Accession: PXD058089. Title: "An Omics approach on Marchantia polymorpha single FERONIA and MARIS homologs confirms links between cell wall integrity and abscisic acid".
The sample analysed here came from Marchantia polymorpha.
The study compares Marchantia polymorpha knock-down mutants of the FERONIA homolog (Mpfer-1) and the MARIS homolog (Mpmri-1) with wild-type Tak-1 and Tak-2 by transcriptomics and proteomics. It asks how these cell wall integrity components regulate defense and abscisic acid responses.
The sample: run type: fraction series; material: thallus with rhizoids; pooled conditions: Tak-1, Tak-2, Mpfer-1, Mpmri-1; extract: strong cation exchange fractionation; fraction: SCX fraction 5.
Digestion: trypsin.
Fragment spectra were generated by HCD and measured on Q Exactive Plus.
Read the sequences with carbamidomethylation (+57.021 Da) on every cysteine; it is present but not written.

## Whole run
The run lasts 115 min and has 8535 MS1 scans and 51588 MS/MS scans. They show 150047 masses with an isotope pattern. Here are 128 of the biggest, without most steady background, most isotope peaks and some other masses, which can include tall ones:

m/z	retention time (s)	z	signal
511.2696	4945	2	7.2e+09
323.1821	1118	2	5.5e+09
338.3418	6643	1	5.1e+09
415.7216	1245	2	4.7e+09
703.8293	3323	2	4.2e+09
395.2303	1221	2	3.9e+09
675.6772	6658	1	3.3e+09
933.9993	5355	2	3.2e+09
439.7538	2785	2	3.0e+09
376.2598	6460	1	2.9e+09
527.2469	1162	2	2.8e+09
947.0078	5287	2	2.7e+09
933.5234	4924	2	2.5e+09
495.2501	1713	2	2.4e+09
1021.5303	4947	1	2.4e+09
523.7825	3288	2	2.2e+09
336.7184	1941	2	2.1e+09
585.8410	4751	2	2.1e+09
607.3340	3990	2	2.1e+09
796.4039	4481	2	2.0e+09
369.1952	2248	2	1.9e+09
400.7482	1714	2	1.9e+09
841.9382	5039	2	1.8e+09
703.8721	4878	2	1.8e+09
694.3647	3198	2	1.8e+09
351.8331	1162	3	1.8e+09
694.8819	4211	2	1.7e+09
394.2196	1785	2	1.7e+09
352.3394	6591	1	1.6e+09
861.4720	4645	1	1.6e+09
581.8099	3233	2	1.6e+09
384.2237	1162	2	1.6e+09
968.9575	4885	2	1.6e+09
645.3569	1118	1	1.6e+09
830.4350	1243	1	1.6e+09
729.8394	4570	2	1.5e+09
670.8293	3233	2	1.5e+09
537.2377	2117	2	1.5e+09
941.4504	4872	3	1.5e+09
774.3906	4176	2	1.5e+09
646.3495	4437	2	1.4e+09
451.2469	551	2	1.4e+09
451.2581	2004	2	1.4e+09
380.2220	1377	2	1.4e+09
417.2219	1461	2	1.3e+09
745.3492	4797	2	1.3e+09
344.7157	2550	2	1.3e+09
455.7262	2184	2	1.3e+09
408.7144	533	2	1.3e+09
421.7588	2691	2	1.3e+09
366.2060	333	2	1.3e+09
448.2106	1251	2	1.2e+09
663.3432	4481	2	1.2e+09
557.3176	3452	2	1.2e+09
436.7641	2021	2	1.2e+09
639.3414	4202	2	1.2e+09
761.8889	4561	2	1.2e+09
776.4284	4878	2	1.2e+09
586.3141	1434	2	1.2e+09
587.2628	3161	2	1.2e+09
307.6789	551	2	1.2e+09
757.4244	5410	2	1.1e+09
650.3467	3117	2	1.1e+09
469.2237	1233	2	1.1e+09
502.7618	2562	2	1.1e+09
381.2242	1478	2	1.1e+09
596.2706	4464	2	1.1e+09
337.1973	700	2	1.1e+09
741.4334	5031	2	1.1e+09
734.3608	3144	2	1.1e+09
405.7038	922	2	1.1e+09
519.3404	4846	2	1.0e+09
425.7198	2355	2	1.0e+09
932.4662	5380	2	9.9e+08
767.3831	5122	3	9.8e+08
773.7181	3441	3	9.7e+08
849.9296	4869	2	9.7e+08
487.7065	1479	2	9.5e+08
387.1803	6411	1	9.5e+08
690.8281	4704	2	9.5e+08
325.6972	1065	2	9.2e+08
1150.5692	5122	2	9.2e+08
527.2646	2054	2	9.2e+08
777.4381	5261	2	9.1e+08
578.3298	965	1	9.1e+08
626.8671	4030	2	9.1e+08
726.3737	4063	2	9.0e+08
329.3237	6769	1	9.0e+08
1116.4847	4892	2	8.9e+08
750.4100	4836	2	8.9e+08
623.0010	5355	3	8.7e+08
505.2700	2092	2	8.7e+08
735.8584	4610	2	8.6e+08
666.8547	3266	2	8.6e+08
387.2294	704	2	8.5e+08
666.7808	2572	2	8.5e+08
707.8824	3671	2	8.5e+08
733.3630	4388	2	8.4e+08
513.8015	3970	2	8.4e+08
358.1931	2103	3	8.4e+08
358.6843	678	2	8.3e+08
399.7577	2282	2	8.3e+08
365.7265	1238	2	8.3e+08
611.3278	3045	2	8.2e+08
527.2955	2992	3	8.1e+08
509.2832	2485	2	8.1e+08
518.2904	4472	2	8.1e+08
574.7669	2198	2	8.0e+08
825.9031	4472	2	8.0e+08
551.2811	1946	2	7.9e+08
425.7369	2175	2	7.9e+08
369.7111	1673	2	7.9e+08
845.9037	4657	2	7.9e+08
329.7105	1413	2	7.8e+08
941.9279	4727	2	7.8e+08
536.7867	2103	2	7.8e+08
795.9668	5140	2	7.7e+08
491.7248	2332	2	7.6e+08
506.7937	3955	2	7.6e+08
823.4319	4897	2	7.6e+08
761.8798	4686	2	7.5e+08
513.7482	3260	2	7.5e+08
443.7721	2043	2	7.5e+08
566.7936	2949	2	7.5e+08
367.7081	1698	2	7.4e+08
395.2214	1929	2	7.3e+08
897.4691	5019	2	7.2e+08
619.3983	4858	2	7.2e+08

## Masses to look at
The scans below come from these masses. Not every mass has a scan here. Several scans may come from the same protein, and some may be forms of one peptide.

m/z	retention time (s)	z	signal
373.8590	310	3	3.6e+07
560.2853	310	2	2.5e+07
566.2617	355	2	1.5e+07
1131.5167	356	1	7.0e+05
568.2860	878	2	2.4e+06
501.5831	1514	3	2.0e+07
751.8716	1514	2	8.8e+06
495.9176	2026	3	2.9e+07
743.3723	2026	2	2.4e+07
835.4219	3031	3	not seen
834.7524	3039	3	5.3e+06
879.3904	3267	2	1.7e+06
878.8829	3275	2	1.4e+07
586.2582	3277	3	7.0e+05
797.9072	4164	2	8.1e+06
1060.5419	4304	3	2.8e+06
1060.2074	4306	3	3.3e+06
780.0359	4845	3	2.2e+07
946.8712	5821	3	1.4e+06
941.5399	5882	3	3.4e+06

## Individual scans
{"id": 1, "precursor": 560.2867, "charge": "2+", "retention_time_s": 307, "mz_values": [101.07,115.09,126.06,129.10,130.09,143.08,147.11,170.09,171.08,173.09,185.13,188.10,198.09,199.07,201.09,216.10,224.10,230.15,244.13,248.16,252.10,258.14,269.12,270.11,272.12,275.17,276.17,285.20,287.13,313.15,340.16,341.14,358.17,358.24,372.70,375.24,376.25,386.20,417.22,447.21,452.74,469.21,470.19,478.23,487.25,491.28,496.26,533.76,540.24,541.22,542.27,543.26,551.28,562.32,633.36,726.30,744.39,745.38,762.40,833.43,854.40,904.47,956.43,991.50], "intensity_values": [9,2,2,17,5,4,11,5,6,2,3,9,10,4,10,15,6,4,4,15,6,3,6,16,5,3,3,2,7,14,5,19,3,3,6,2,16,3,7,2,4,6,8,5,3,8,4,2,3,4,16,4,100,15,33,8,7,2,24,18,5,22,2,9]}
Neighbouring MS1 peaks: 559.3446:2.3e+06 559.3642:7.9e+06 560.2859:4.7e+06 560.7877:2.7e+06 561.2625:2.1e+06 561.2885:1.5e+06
Peak labels: y1 147.11; y2 248.16; y3 376.25; y4 491.28; y5 562.32; y6 633.36; y7 762.40; y8 833.43; y8(2+) 417.22; y9 904.47; y9(2+) 452.74; y10 991.50; y10(2+) 496.26; b2 216.10; b3 287.13; b4 358.17; y1-H2O 129.10; y1-NH3 130.09; y2-H2O 230.15; y3-H2O 358.24; y7-H2O 744.39; y7-H2O(2+) 372.70; y10-H2O(2+) 487.25; b2-H2O 198.09; b2-NH3 199.07; b3-H2O 269.12; b3-NH3 270.11; b4-H2O 340.16; b4-NH3 341.14; b5-H2O 469.21; b5-NH3 470.19; b6-H2O 540.24; b6-NH3 541.22; b8-H2O 726.30; b9-H2O 854.40; b10-NH3 956.43; b10-H2O(2+) 478.23; a1 101.07; a2 188.10; parent-H2O(2+) 551.28; int. AA-CO 115.09; int. AA 143.08; int. AE-CO 173.09; int. AE 201.09; int. DK 244.13; int. AAE 272.12; int. AADK 386.20
Best candidate: QSAAEAADKTK
Estimated probability: 99%
From: Uncharacterized protein (AXG93_4698s1090, A0A176VHP3)

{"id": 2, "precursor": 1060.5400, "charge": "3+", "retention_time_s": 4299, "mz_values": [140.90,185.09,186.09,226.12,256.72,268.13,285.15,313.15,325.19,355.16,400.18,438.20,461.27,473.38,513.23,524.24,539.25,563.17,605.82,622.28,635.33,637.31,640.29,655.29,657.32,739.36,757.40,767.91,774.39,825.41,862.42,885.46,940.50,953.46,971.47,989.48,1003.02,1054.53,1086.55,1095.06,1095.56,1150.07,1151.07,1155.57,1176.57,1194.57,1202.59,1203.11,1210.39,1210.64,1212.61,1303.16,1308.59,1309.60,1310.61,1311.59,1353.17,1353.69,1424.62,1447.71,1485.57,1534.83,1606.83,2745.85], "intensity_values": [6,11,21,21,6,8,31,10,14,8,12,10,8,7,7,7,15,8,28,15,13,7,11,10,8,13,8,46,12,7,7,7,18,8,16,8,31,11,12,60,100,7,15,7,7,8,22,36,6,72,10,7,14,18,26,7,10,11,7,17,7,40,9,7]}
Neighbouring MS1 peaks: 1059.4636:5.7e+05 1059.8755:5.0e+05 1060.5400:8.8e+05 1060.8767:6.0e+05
Peak labels: y5 461.27; y7 635.33; y9 885.46; y12 1210.64; y12(2+) 605.82; y15 1534.83; y15(2+) 767.91; y20(2+) 1003.02; y22(2+) 1095.06; y24(2+) 1202.59; y27(2+) 1353.17; b2 186.09; b3 285.15; b8 774.39; b10 989.48; b11 1086.55; y11-H2O 1095.56; y23-H2O(2+) 1150.07; b3-NH3 268.13; b4-NH3 355.16; b7-H2O 657.32; b10-H2O 971.47; b12-H2O 1155.57; int. PS 185.09; int. QP 226.12; int. SQP 313.15; int. PQV 325.19; int. SQPS 400.18
Best candidate: QGVSTTTVSQPSPSQSAPQVPVEHLSSGGLSK via the M+2 peak
Estimated probability: 90%
From: C3H1-type domain-containing protein (Mp_5g00230, A0AAF6BDD2)

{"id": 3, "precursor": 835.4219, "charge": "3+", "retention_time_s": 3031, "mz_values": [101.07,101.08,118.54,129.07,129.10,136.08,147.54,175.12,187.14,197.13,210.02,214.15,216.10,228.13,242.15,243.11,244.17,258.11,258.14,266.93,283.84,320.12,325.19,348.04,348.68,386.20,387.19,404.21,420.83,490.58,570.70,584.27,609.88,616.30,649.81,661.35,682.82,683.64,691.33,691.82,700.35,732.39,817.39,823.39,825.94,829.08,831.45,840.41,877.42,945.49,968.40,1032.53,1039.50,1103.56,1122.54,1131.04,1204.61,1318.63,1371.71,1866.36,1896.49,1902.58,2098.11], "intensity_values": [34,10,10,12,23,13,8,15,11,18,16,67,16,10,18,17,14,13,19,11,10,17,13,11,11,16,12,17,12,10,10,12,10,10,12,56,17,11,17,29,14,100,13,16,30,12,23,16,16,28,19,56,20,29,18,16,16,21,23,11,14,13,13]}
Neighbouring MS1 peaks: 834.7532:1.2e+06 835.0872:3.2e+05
Peak labels: y3 404.21; y6 661.35; y7 732.39; y8 831.45; y9 945.49; y10 1032.53; y11 1103.56; y12 1204.61; y22(2+) 1131.04; b2 242.15; b12(2+) 649.81; b13(2+) 700.35; y1-H2O 129.10; y2-H2O 258.14; y3-H2O 386.20; y3-NH3 387.19; y22-NH3(2+) 1122.54; b8-NH3 840.41; b10-NH3 1039.50; b11-NH3(2+) 584.27; b13-H2O(2+) 691.33; b13-NH3(2+) 691.82; b17-NH3(2+) 877.42; a1 101.07; a2 214.15; parent-NH3(3+) 829.08; int. GA 129.07; int. NT 216.10; int. VQ 228.13; int. QN 243.11; int. EQ 258.11
Best candidate: QIGAEKTEQAQNTASNVAGTVQEK via the M+2 peak
Estimated probability: 90%
From: Uncharacterized protein (AXG93_4698s1090, A0A176VHP3)

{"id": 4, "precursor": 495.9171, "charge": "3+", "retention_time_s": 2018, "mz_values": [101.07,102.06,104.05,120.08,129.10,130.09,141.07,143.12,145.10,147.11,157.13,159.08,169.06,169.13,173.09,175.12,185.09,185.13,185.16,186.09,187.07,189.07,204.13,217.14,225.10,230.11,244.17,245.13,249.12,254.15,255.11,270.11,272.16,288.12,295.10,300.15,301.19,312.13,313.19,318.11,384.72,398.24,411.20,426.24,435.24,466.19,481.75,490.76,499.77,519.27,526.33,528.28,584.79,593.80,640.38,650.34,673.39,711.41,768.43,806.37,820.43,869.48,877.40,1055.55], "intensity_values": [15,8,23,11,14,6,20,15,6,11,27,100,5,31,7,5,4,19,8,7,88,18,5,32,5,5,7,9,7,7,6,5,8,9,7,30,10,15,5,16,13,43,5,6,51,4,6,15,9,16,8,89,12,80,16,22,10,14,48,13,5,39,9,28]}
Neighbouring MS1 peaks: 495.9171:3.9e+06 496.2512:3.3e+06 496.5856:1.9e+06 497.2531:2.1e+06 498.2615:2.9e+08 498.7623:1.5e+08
Peak labels: y1 147.11; y2 244.17; y3 301.19; y4 398.24; y5 526.33; y6 640.38; y7 711.41; y8 768.43; y8(2+) 384.72; y9 869.48; y9(2+) 435.24; y10(2+) 499.77; y11 1055.55; y11(2+) 528.28; y12(2+) 593.80; y13(2+) 650.34; b2 187.07; b3 300.15; y1-H2O 129.10; y1-NH3 130.09; y9-H2O(2+) 426.24; y10-H2O(2+) 490.76; y11-H2O(2+) 519.27; y12-H2O(2+) 584.79; b2-H2O 169.06; a2 159.08; a3 272.16; int. AL-CO 157.13; int. AL 185.13; int. AN 186.09; int. MG 189.07; int. LM-CO 217.14; int. TGA 230.11; int. LM 245.13; int. GET-H2O 270.11; int. GET 288.12; int. MGE 318.11; imm. E 102.06; imm. M 104.05
Best candidate: DALMGETGANKPGPK
Estimated probability: 99%
From: Uncharacterized protein (AXG93_4698s1090, A0A176VHP3)

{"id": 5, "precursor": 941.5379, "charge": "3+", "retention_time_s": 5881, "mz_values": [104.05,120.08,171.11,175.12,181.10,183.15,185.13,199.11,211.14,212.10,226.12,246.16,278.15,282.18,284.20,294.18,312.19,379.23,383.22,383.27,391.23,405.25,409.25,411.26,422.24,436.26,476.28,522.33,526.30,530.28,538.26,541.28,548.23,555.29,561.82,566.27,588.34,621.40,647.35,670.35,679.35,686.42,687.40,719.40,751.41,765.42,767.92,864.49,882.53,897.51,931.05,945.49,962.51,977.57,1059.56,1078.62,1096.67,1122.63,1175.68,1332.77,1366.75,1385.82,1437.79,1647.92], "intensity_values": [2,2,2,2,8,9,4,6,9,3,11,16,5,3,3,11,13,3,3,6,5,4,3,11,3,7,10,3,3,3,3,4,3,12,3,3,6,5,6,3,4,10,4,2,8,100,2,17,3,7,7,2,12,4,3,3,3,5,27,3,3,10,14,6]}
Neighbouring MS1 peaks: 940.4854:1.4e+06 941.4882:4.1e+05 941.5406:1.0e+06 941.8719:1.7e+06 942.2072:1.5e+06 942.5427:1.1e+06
Peak labels: y1 175.12; y2 246.16; y3(2+) 181.10; y5 555.29; y5(2+) 278.15; y7 765.42; y7(2+) 383.22; y8 864.49; y9 977.57; y10 1078.62; y11 1175.68; y11(2+) 588.34; y13 1385.82; y17(2+) 882.53; y18(2+) 931.05; b2 185.13; b5 541.28; b7 751.41; b9 962.51; b10 1059.56; b13 1366.75; b14 1437.79; b16 1647.92; y5-NH3 538.26; b9-NH3 945.49; int. PT-CO 171.11; int. PL-CO 183.15; int. PT 199.11; int. PL 211.14; int. PN 212.10; int. PQ 226.12; int. PLA 282.18; int. LPT-H2O 294.18; int. LPT 312.19; int. PPLA 379.23; int. PPPL 405.25; int. PTLV 411.26; int. PLPN 422.24; int. PQPL 436.26; int. PPPLA 476.28; int. PLPTL 522.33; int. PLPTLV 621.40; int. PQPLPN 647.35; imm. M 104.05
Best candidate: ALMPQPLPNPPPLAPLPTLVPLPPDAR
Estimated probability: 99%
From: LUC7 related protein (AXG93_1593s1140, A0A176WNV6)

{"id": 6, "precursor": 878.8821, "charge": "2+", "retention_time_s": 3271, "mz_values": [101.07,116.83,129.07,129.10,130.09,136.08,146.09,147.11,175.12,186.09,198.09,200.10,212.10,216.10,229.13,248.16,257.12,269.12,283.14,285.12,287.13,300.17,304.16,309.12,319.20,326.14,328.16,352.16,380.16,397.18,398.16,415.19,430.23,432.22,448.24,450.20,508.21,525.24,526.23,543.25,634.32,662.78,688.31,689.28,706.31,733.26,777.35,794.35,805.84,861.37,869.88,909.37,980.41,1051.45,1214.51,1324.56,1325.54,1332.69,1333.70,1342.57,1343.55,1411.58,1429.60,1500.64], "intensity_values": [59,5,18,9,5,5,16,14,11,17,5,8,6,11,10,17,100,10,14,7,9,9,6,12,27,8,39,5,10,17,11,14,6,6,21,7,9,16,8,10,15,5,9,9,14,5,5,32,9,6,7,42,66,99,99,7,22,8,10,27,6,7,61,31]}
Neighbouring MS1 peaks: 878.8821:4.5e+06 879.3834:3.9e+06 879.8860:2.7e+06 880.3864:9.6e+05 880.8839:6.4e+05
Peak labels: y1 147.11; y2 248.16; y3 319.20; y4 448.24; y5 634.32; y6 794.35; y7 909.37; y8 980.41; y9 1051.45; y9(2+) 526.23; y10 1214.51; y11 1342.57; y12 1429.60; y13 1500.64; b2 129.07; b3 257.12; b4 328.16; b5 415.19; b6 543.25; b7 706.31; b8 777.35; y1-H2O 129.10; y1-NH3 130.09; y4-H2O 430.23; y11-H2O 1324.56; y11-NH3 1325.54; y11-H2O(2+) 662.78; y12-H2O 1411.58; y14-H2O(2+) 805.84; b5-H2O 397.18; b5-NH3 398.16; b6-H2O 525.24; b7-H2O 688.31; b7-NH3 689.28; a2 101.07; a3 229.13; a4 300.17; parent-H2O(2+) 869.88; int. GQ 186.09; int. SQ-H2O 198.09; int. QA 200.10; int. SQ 216.10; int. QAS-H2O 269.12; int. QAS 287.13; int. ASQY 450.20; imm. Y 136.08
Best candidate: AGQASQYAADCWEATK
Estimated probability: 99%
From: Uncharacterized protein (AXG93_4698s1090, A0A176VHP3)

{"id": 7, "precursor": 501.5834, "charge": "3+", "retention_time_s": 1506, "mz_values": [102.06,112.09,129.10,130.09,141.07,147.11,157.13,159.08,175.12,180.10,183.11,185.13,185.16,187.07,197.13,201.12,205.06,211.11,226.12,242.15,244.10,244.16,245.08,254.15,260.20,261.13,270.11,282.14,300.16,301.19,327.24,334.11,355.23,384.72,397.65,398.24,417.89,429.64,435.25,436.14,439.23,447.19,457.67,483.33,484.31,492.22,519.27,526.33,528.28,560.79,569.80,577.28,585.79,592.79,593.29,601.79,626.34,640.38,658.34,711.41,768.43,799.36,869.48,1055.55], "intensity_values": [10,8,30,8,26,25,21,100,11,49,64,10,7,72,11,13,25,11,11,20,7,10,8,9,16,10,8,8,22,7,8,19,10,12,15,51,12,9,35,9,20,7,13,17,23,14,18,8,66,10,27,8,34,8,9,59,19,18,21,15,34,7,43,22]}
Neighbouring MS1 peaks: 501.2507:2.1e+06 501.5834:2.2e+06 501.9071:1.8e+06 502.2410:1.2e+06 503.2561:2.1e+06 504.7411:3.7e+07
Peak labels: y1 147.11; y2 244.16; y3 301.19; y4 398.24; y5 526.33; y6 640.38; y7 711.41; y8 768.43; y8(2+) 384.72; y9 869.48; y9(2+) 435.25; y11 1055.55; y11(2+) 528.28; y12(2+) 601.79; y13(2+) 658.34; y13(3+) 439.23; b2 187.07; b3 300.16; b4 447.19; y1-H2O 129.10; y1-NH3 130.09; y11-H2O(2+) 519.27; y12-CH4SO(2+) 569.80; y12-H2O(2+) 592.79; y13-CH4SO(2+) 626.34; b3-H2O 282.14; a2 159.08; int. AL-CO 157.13; int. AL 185.13; int. M(+15.99)G 205.06; int. LM(+15.99) 261.13; int. M(+15.99)GE 334.11; imm. E 102.06
Best candidate: DALM(+15.99)GETGANKPGPK via the M+1 peak
Estimated probability: 99%
From: Uncharacterized protein (AXG93_4698s1090, A0A176VHP3)

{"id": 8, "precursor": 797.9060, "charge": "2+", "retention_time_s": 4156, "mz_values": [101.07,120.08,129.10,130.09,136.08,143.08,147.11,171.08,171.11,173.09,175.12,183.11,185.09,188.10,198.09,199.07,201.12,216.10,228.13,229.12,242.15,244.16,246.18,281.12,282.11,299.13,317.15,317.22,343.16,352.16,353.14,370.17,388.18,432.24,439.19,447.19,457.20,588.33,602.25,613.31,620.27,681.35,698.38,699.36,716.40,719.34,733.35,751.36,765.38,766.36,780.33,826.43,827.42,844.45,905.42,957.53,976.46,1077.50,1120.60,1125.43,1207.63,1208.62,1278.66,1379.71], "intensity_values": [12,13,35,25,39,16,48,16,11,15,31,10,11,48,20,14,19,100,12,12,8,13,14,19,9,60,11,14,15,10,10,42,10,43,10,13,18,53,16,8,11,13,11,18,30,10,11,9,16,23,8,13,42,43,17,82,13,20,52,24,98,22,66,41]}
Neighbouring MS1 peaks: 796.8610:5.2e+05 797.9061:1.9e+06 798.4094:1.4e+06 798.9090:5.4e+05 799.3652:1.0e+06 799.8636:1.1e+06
Peak labels: y1 147.11; y2 246.18; y3 317.22; y4 432.24; y6 588.33; y7 716.40; y8 844.45; y9 957.53; y10 1120.60; y11 1207.63; y12 1278.66; y13 1379.71; b2 216.10; b3 317.15; b4 388.18; b7 751.36; y1-H2O 129.10; y1-NH3 130.09; y7-H2O 698.38; y7-NH3 699.36; y8-H2O 826.43; y8-NH3 827.42; y13-H2O(2+) 681.35; b2-H2O 198.09; b2-NH3 199.07; b3-H2O 299.13; b4-H2O 370.17; b5-H2O 457.20; b6-H2O 620.27; b7-H2O 733.35; a2 188.10; int. AV 171.11; int. TA 173.09; int. GVDA 343.16; imm. Q 101.07; imm. Y 136.08
Best candidate: NTTASYLQQGVDAVK
Estimated probability: 99%
From: Uncharacterized protein (AXG93_4698s1090, A0A176VHP3)

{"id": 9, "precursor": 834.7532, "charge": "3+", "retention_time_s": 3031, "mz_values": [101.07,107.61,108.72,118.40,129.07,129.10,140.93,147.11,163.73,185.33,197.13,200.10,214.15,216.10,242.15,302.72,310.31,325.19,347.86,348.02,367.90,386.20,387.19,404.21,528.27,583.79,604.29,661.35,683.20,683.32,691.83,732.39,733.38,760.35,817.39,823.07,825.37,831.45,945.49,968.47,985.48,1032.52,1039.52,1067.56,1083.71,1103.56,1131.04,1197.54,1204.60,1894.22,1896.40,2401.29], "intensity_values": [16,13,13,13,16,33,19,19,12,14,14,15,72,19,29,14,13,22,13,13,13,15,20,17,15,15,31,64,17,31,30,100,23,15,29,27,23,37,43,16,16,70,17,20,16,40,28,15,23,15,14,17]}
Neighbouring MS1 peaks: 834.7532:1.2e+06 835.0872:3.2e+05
Peak labels: y1 147.11; y3 404.21; y6 661.35; y7 732.39; y8 831.45; y9 945.49; y10 1032.52; y11 1103.56; y12 1204.60; y22(2+) 1131.04; b2 242.15; b9 985.48; y1-H2O 129.10; y3-H2O 386.20; y3-NH3 387.19; b9-NH3 968.47; b11-H2O(2+) 583.79; b13-NH3(2+) 691.83; a1 101.07; a2 214.15; int. GA 129.07; int. QA 200.10; int. NT 216.10
Best candidate: QIGAEKTEQAQNTASNVAGTVQEK
Estimated probability: 90%
From: Uncharacterized protein (AXG93_4698s1090, A0A176VHP3)

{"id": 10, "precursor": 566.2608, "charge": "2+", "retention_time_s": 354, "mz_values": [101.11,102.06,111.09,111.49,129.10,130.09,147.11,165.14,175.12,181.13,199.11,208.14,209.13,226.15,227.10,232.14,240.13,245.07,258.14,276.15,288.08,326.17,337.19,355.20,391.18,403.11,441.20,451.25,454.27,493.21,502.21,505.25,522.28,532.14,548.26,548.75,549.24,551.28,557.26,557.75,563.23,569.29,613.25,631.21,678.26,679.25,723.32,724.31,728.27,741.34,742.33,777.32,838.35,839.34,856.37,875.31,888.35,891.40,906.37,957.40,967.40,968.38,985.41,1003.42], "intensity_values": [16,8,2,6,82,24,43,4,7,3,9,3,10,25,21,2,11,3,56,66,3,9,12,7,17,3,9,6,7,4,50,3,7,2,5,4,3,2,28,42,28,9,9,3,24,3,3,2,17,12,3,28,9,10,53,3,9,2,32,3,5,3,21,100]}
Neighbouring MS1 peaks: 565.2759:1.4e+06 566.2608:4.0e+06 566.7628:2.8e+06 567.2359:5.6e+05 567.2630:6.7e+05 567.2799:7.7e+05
Peak labels: y1 147.11; y2 276.15; y3 391.18; y5 563.23; y6 678.26; y7 777.32; y8 906.37; y9 1003.42; y9(2+) 502.21; b2 226.15; b3 355.20; b4 454.27; b5 569.29; b7 741.34; b8 856.37; b9 985.41; b9(2+) 493.21; y1-H2O 129.10; y1-NH3 130.09; y2-H2O 258.14; y8-H2O 888.35; b2-H2O 208.14; b2-NH3 209.13; b3-H2O 337.19; b5-H2O 551.28; b7-NH3 724.31; b8-H2O 838.35; b8-NH3 839.34; b9-H2O 967.40; b9-NH3 968.38; a1 101.11; parent-H2O(2+) 557.26; parent-NH3(2+) 557.75; int. PE-CO 199.11; int. PE 227.10; int. DE 245.07; int. PEV 326.17; int. DGDD 403.11; int. PEVD 441.20; int. PEVDGD 613.25; imm. E 102.06
Best candidate: KPEVDGDDEK
Estimated probability: 99%
From: LUC7 related protein (AXG93_1593s1140, A0A176WNV6)

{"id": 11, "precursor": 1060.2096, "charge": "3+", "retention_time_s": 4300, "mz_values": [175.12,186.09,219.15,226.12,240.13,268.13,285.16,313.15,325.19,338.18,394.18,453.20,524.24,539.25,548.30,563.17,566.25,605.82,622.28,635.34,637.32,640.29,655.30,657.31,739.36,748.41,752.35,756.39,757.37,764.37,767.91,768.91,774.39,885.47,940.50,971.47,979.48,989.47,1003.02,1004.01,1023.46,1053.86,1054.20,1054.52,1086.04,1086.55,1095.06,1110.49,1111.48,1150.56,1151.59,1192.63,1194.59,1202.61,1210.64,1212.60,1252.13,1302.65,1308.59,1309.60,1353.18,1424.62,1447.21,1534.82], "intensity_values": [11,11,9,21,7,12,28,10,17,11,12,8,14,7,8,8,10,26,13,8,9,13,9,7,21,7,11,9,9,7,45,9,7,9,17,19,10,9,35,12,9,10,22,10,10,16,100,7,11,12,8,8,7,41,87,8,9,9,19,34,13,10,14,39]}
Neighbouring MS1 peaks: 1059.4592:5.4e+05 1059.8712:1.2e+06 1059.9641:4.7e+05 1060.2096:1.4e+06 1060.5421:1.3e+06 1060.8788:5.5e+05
Peak labels: y6 548.30; y7 635.34; y8 748.41; y9 885.47; y12 1210.64; y12(2+) 605.82; y15 1534.82; y15(2+) 767.91; y20(2+) 1003.02; y22(2+) 1095.06; y24(2+) 1202.61; y25(2+) 1252.13; y26(2+) 1302.65; y27(2+) 1353.18; y29(2+) 1447.21; b2 186.09; b3 285.16; b8 774.39; b10 989.47; b11 1086.55; y12-H2O 1192.63; y22-H2O(2+) 1086.04; y23-NH3(2+) 1150.56; b3-NH3 268.13; b7-H2O 657.31; b8-H2O 756.39; b8-NH3 757.37; b10-H2O 971.47; parent-H2O(3+) 1053.86; parent-NH3(3+) 1054.20; int. QP 226.12; int. SQP 313.15; int. PQV 325.19
Best candidate: QGVSTTTVSQPSPSQSAPQVPVEHLSSGGLSK via the M+1 peak
Estimated probability: 90%
From: C3H1-type domain-containing protein (Mp_5g00230, A0AAF6BDD2)

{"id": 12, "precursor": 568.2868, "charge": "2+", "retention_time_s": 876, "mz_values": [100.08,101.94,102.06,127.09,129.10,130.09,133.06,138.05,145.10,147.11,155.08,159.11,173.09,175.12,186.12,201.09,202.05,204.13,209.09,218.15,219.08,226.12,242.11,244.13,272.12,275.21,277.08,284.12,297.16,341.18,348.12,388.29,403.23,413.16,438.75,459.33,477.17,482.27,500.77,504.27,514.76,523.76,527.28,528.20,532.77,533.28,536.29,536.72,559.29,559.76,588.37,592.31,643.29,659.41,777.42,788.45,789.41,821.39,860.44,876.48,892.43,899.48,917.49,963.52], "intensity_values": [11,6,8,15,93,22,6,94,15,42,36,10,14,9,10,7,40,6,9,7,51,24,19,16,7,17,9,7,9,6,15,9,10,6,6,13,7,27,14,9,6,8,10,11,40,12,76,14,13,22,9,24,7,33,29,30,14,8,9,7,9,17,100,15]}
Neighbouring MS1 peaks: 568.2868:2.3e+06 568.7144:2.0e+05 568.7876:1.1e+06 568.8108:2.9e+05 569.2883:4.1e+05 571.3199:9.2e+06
Peak labels: y1 147.11; y2 275.21; y3 388.29; y4 459.33; y5 588.37; y6 659.41; y7 788.45; y8 917.49; y9(2+) 532.77; b2 219.08; b3 348.12; b4 477.17; y1-H2O 129.10; y1-NH3 130.09; y8-H2O 899.48; y9-CH4SO(2+) 500.77; y9-H2O(2+) 523.76; b2-CH4SO 155.08; b3-CH4SO 284.12; parent-CH4SO(2+) 536.29; int. AEA 272.12; imm. E 102.06
Best candidate: AM(+15.99)EEAEALKK
Estimated probability: 99%
From: LUC7 related protein (AXG93_1593s1140, A0A176WNV6)

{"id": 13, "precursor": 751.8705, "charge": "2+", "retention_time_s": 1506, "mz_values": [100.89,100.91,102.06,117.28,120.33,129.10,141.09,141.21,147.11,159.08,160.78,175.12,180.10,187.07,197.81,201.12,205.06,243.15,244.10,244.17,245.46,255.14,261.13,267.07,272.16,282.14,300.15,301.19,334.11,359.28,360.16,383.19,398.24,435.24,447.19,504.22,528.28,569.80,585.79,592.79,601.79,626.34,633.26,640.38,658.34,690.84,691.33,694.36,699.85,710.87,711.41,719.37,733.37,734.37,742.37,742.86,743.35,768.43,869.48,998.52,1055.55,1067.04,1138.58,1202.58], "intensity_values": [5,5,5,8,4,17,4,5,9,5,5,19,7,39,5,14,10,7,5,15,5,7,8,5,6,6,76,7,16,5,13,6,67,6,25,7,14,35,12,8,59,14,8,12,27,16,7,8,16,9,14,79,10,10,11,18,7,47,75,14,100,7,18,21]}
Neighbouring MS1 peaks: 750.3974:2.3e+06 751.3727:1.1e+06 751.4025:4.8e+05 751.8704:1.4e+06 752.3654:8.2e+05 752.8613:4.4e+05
Peak labels: y1 147.11; y2 244.17; y3 301.19; y4 398.24; y6 640.38; y7 711.41; y8 768.43; y9 869.48; y9(2+) 435.24; y10 998.52; y11 1055.55; y11(2+) 528.28; y12 1202.58; y12(2+) 601.79; y13(2+) 658.34; b2 187.07; b3 300.15; b4 447.19; b5 504.22; b6 633.26; y1-H2O 129.10; y12-CH4SO 1138.58; y12-CH4SO(2+) 569.80; y12-H2O(2+) 592.79; y13-CH4SO(2+) 626.34; b3-H2O 282.14; b4-CH4SO 383.19; a2 159.08; a3 272.16; parent-CH4SO(2+) 719.37; parent-H2O(2+) 742.37; parent-NH3(2+) 742.86; int. M(+15.99)G 205.06; int. NK 243.15; int. LM(+15.99) 261.13; int. M(+15.99)GE 334.11; imm. E 102.06
Best candidate: DALM(+15.99)GETGANKPGPK via the M+1 peak
Estimated probability: 99%
From: Uncharacterized protein (AXG93_4698s1090, A0A176VHP3)

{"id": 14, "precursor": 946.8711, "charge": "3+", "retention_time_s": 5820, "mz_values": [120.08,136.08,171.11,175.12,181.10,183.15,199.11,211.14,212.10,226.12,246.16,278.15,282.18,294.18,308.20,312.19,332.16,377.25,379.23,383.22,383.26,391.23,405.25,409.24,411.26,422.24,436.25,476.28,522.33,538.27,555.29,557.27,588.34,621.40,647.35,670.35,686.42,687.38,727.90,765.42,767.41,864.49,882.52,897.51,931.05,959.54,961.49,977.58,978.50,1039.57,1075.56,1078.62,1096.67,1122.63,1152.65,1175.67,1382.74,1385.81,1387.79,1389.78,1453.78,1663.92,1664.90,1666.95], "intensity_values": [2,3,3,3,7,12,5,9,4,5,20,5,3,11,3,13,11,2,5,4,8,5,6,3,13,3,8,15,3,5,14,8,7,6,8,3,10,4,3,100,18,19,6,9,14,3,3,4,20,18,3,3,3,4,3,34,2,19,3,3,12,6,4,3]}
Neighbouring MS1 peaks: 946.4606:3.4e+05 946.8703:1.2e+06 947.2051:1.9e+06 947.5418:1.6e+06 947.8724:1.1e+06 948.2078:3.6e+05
Compared with scan 5, this peptide measures about 16.00 Da heavier. Recurring here: that scan's y8, y9, y10, y11, y11(2+), y13, y17(2+) and y18(2+). Shifted by that mass: scan 5's b5 to 557.27, b7 to 767.41, b9 to 978.50, b10 to 1075.56, b13 to 1382.74.
Peak labels: y1 175.12; y2 246.16; y3(2+) 181.10; y5 555.29; y5(2+) 278.15; y7 765.42; y7(2+) 383.22; y8 864.49; y9 977.58; y10 1078.62; y11 1175.67; y11(2+) 588.34; y13 1385.81; y17(2+) 882.52; y18(2+) 931.05; b3 332.16; b5 557.27; b7 767.41; b9 978.50; b10 1075.56; b13 1382.74; b14 1453.78; b16 1663.92; y5-NH3 538.27; b9-NH3 961.49; b14-CH4SO 1389.78; int. PT-CO 171.11; int. PL-CO 183.15; int. PT 199.11; int. PL 211.14; int. PN 212.10; int. PQ 226.12; int. PLA 282.18; int. LPT-H2O 294.18; int. PLP 308.20; int. LPT 312.19; int. PPLA 379.23; int. PPPL 405.25; int. PLPT 409.24; int. PTLV 411.26; int. PLPN 422.24; int. PQPL 436.25; int. PPPLA 476.28; int. PLPTL 522.33; int. PLPTLV 621.40; int. PQPLPN 647.35
Best candidate: ALM(+15.99)PQPLPNPPPLAPLPTLVPLPPDAR
Estimated probability: 99%
From: LUC7 related protein (AXG93_1593s1140, A0A176WNV6)

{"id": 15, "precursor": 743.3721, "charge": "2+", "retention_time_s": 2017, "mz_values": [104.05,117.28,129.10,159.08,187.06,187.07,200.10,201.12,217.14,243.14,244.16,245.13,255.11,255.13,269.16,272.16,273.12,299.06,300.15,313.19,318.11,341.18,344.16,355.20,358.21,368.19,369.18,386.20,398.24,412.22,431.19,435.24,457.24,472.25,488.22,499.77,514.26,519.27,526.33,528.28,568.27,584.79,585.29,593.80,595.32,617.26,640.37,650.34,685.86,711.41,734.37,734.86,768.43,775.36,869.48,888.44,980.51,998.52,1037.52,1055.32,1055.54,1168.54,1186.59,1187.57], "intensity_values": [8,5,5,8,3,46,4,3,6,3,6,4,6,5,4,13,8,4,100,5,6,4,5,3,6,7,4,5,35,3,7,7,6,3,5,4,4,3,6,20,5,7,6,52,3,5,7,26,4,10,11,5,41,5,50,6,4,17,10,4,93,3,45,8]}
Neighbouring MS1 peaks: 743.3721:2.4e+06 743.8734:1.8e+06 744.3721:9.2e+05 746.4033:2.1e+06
The same neutral mass as scan 4, in a different charge state and at about the same time. Recurring here: that scan's y8, y9, y9(2+), y10(2+), y11, y11(2+), y12(2+) and y13(2+).
Peak labels: y2 244.16; y4 398.24; y5 526.33; y6 640.37; y7 711.41; y8 768.43; y9 869.48; y9(2+) 435.24; y10 998.52; y10(2+) 499.77; y11 1055.54; y11(2+) 528.28; y12 1186.59; y12(2+) 593.80; y13(2+) 650.34; y14(2+) 685.86; b2 187.07; b3 300.15; b4 431.19; b5 488.22; b6 617.26; y1-H2O 129.10; y10-H2O 980.51; y11-H2O(2+) 519.27; y12-H2O(2+) 584.79; a2 159.08; a3 272.16; parent-H2O(2+) 734.37; parent-NH3(2+) 734.86; int. LM-CO 217.14; int. NK 243.14; int. LM 245.13; int. MGE 318.11; int. TGAN 344.16; imm. M 104.05
Best candidate: DALMGETGANKPGPK
Estimated probability: 99%
From: Uncharacterized protein (AXG93_4698s1090, A0A176VHP3)

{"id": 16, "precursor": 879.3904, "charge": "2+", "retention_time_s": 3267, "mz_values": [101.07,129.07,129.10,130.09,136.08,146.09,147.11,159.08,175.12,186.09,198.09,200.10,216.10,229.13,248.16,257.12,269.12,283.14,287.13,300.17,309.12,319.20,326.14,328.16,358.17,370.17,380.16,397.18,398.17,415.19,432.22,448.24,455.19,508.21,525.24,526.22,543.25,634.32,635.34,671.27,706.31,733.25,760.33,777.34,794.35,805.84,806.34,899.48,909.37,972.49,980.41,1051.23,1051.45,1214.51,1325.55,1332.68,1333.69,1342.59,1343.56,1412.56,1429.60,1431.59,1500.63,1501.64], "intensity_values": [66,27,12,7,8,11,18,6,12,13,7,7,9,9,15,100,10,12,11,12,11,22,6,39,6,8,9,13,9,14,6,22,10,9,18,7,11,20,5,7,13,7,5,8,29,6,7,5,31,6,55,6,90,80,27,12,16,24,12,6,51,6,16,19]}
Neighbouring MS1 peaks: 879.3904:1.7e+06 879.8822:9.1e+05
Peak labels: y1 147.11; y2 248.16; y3 319.20; y4 448.24; y5 634.32; y6 794.35; y7 909.37; y8 980.41; y9 1051.45; y9(2+) 526.22; y10 1214.51; y12 1429.60; y13 1500.63; b2 129.07; b3 257.12; b4 328.16; b5 415.19; b6 543.25; b7 706.31; y1-H2O 129.10; y1-NH3 130.09; y11-NH3 1325.55; y12-NH3 1412.56; y14-H2O(2+) 805.84; y14-NH3(2+) 806.34; b5-H2O 397.18; b5-NH3 398.17; b6-H2O 525.24; b8-NH3 760.33; a2 101.07; a3 229.13; a4 300.17; int. AS 159.08; int. GQ 186.09; int. SQ-H2O 198.09; int. QA 200.10; int. SQ 216.10; int. QAS-H2O 269.12; int. QAS 287.13; imm. Y 136.08; y13+i 1501.64
Best candidate: AGQASQYAADCWEATK via the M+1 peak
Estimated probability: 90%
From: Uncharacterized protein (AXG93_4698s1090, A0A176VHP3)

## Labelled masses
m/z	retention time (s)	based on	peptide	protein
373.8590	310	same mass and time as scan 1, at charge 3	QSAAEAADKTK	Uncharacterized protein (A0A176VHP3)
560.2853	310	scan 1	QSAAEAADKTK	Uncharacterized protein (A0A176VHP3)
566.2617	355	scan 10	KPEVDGDDEK	LUC7 related protein (A0A176WNV6)
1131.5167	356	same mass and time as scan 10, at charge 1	KPEVDGDDEK	LUC7 related protein (A0A176WNV6)
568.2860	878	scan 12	AM(+15.99)EEAEALKK	LUC7 related protein (A0A176WNV6)
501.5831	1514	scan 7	DALM(+15.99)GETGANKPGPK via the M+1 peak	Uncharacterized protein (A0A176VHP3)
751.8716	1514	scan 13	DALM(+15.99)GETGANKPGPK via the M+1 peak	Uncharacterized protein (A0A176VHP3)
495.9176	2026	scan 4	DALMGETGANKPGPK	Uncharacterized protein (A0A176VHP3)
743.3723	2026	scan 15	DALMGETGANKPGPK	Uncharacterized protein (A0A176VHP3)
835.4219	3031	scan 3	QIGAEKTEQAQNTASNVAGTVQEK via the M+2 peak	Uncharacterized protein (A0A176VHP3)
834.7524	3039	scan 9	QIGAEKTEQAQNTASNVAGTVQEK	Uncharacterized protein (A0A176VHP3)
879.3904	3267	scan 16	AGQASQYAADCWEATK via the M+1 peak	Uncharacterized protein (A0A176VHP3)
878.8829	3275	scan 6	AGQASQYAADCWEATK	Uncharacterized protein (A0A176VHP3)
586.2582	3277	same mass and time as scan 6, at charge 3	AGQASQYAADCWEATK	Uncharacterized protein (A0A176VHP3)
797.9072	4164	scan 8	NTTASYLQQGVDAVK	Uncharacterized protein (A0A176VHP3)
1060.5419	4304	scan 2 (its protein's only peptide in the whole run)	QGVSTTTVSQPSPSQSAPQVPVEHLSSGGLSK via the M+2 peak	C3H1-type domain-containing protein (A0AAF6BDD2) (rests on one peptide)
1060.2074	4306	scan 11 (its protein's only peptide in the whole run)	QGVSTTTVSQPSPSQSAPQVPVEHLSSGGLSK via the M+1 peak	C3H1-type domain-containing protein (A0AAF6BDD2) (rests on one peptide)
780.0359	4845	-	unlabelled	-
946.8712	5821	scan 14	ALM(+15.99)PQPLPNPPPLAPLPTLVPLPPDAR	LUC7 related protein (A0A176WNV6)
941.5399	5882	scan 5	ALMPQPLPNPPPLAPLPTLVPLPPDAR	LUC7 related protein (A0A176WNV6)

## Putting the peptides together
- Scans 1, 3, 4, 6, 7, 8, 9, 13, 15 and 16: 5 peptides of Uncharacterized protein (AXG93_4698s1090, A0A176VHP3). These scans cover residues 148-158, 170-193, 216-231, 283-297 and 305-319 of its 319 residues.
- Scans 5, 10, 12 and 14: 3 peptides of LUC7 related protein (AXG93_1593s1140, A0A176WNV6). These scans cover residues 350-376, 403-412 and 488-497 of its 566 residues.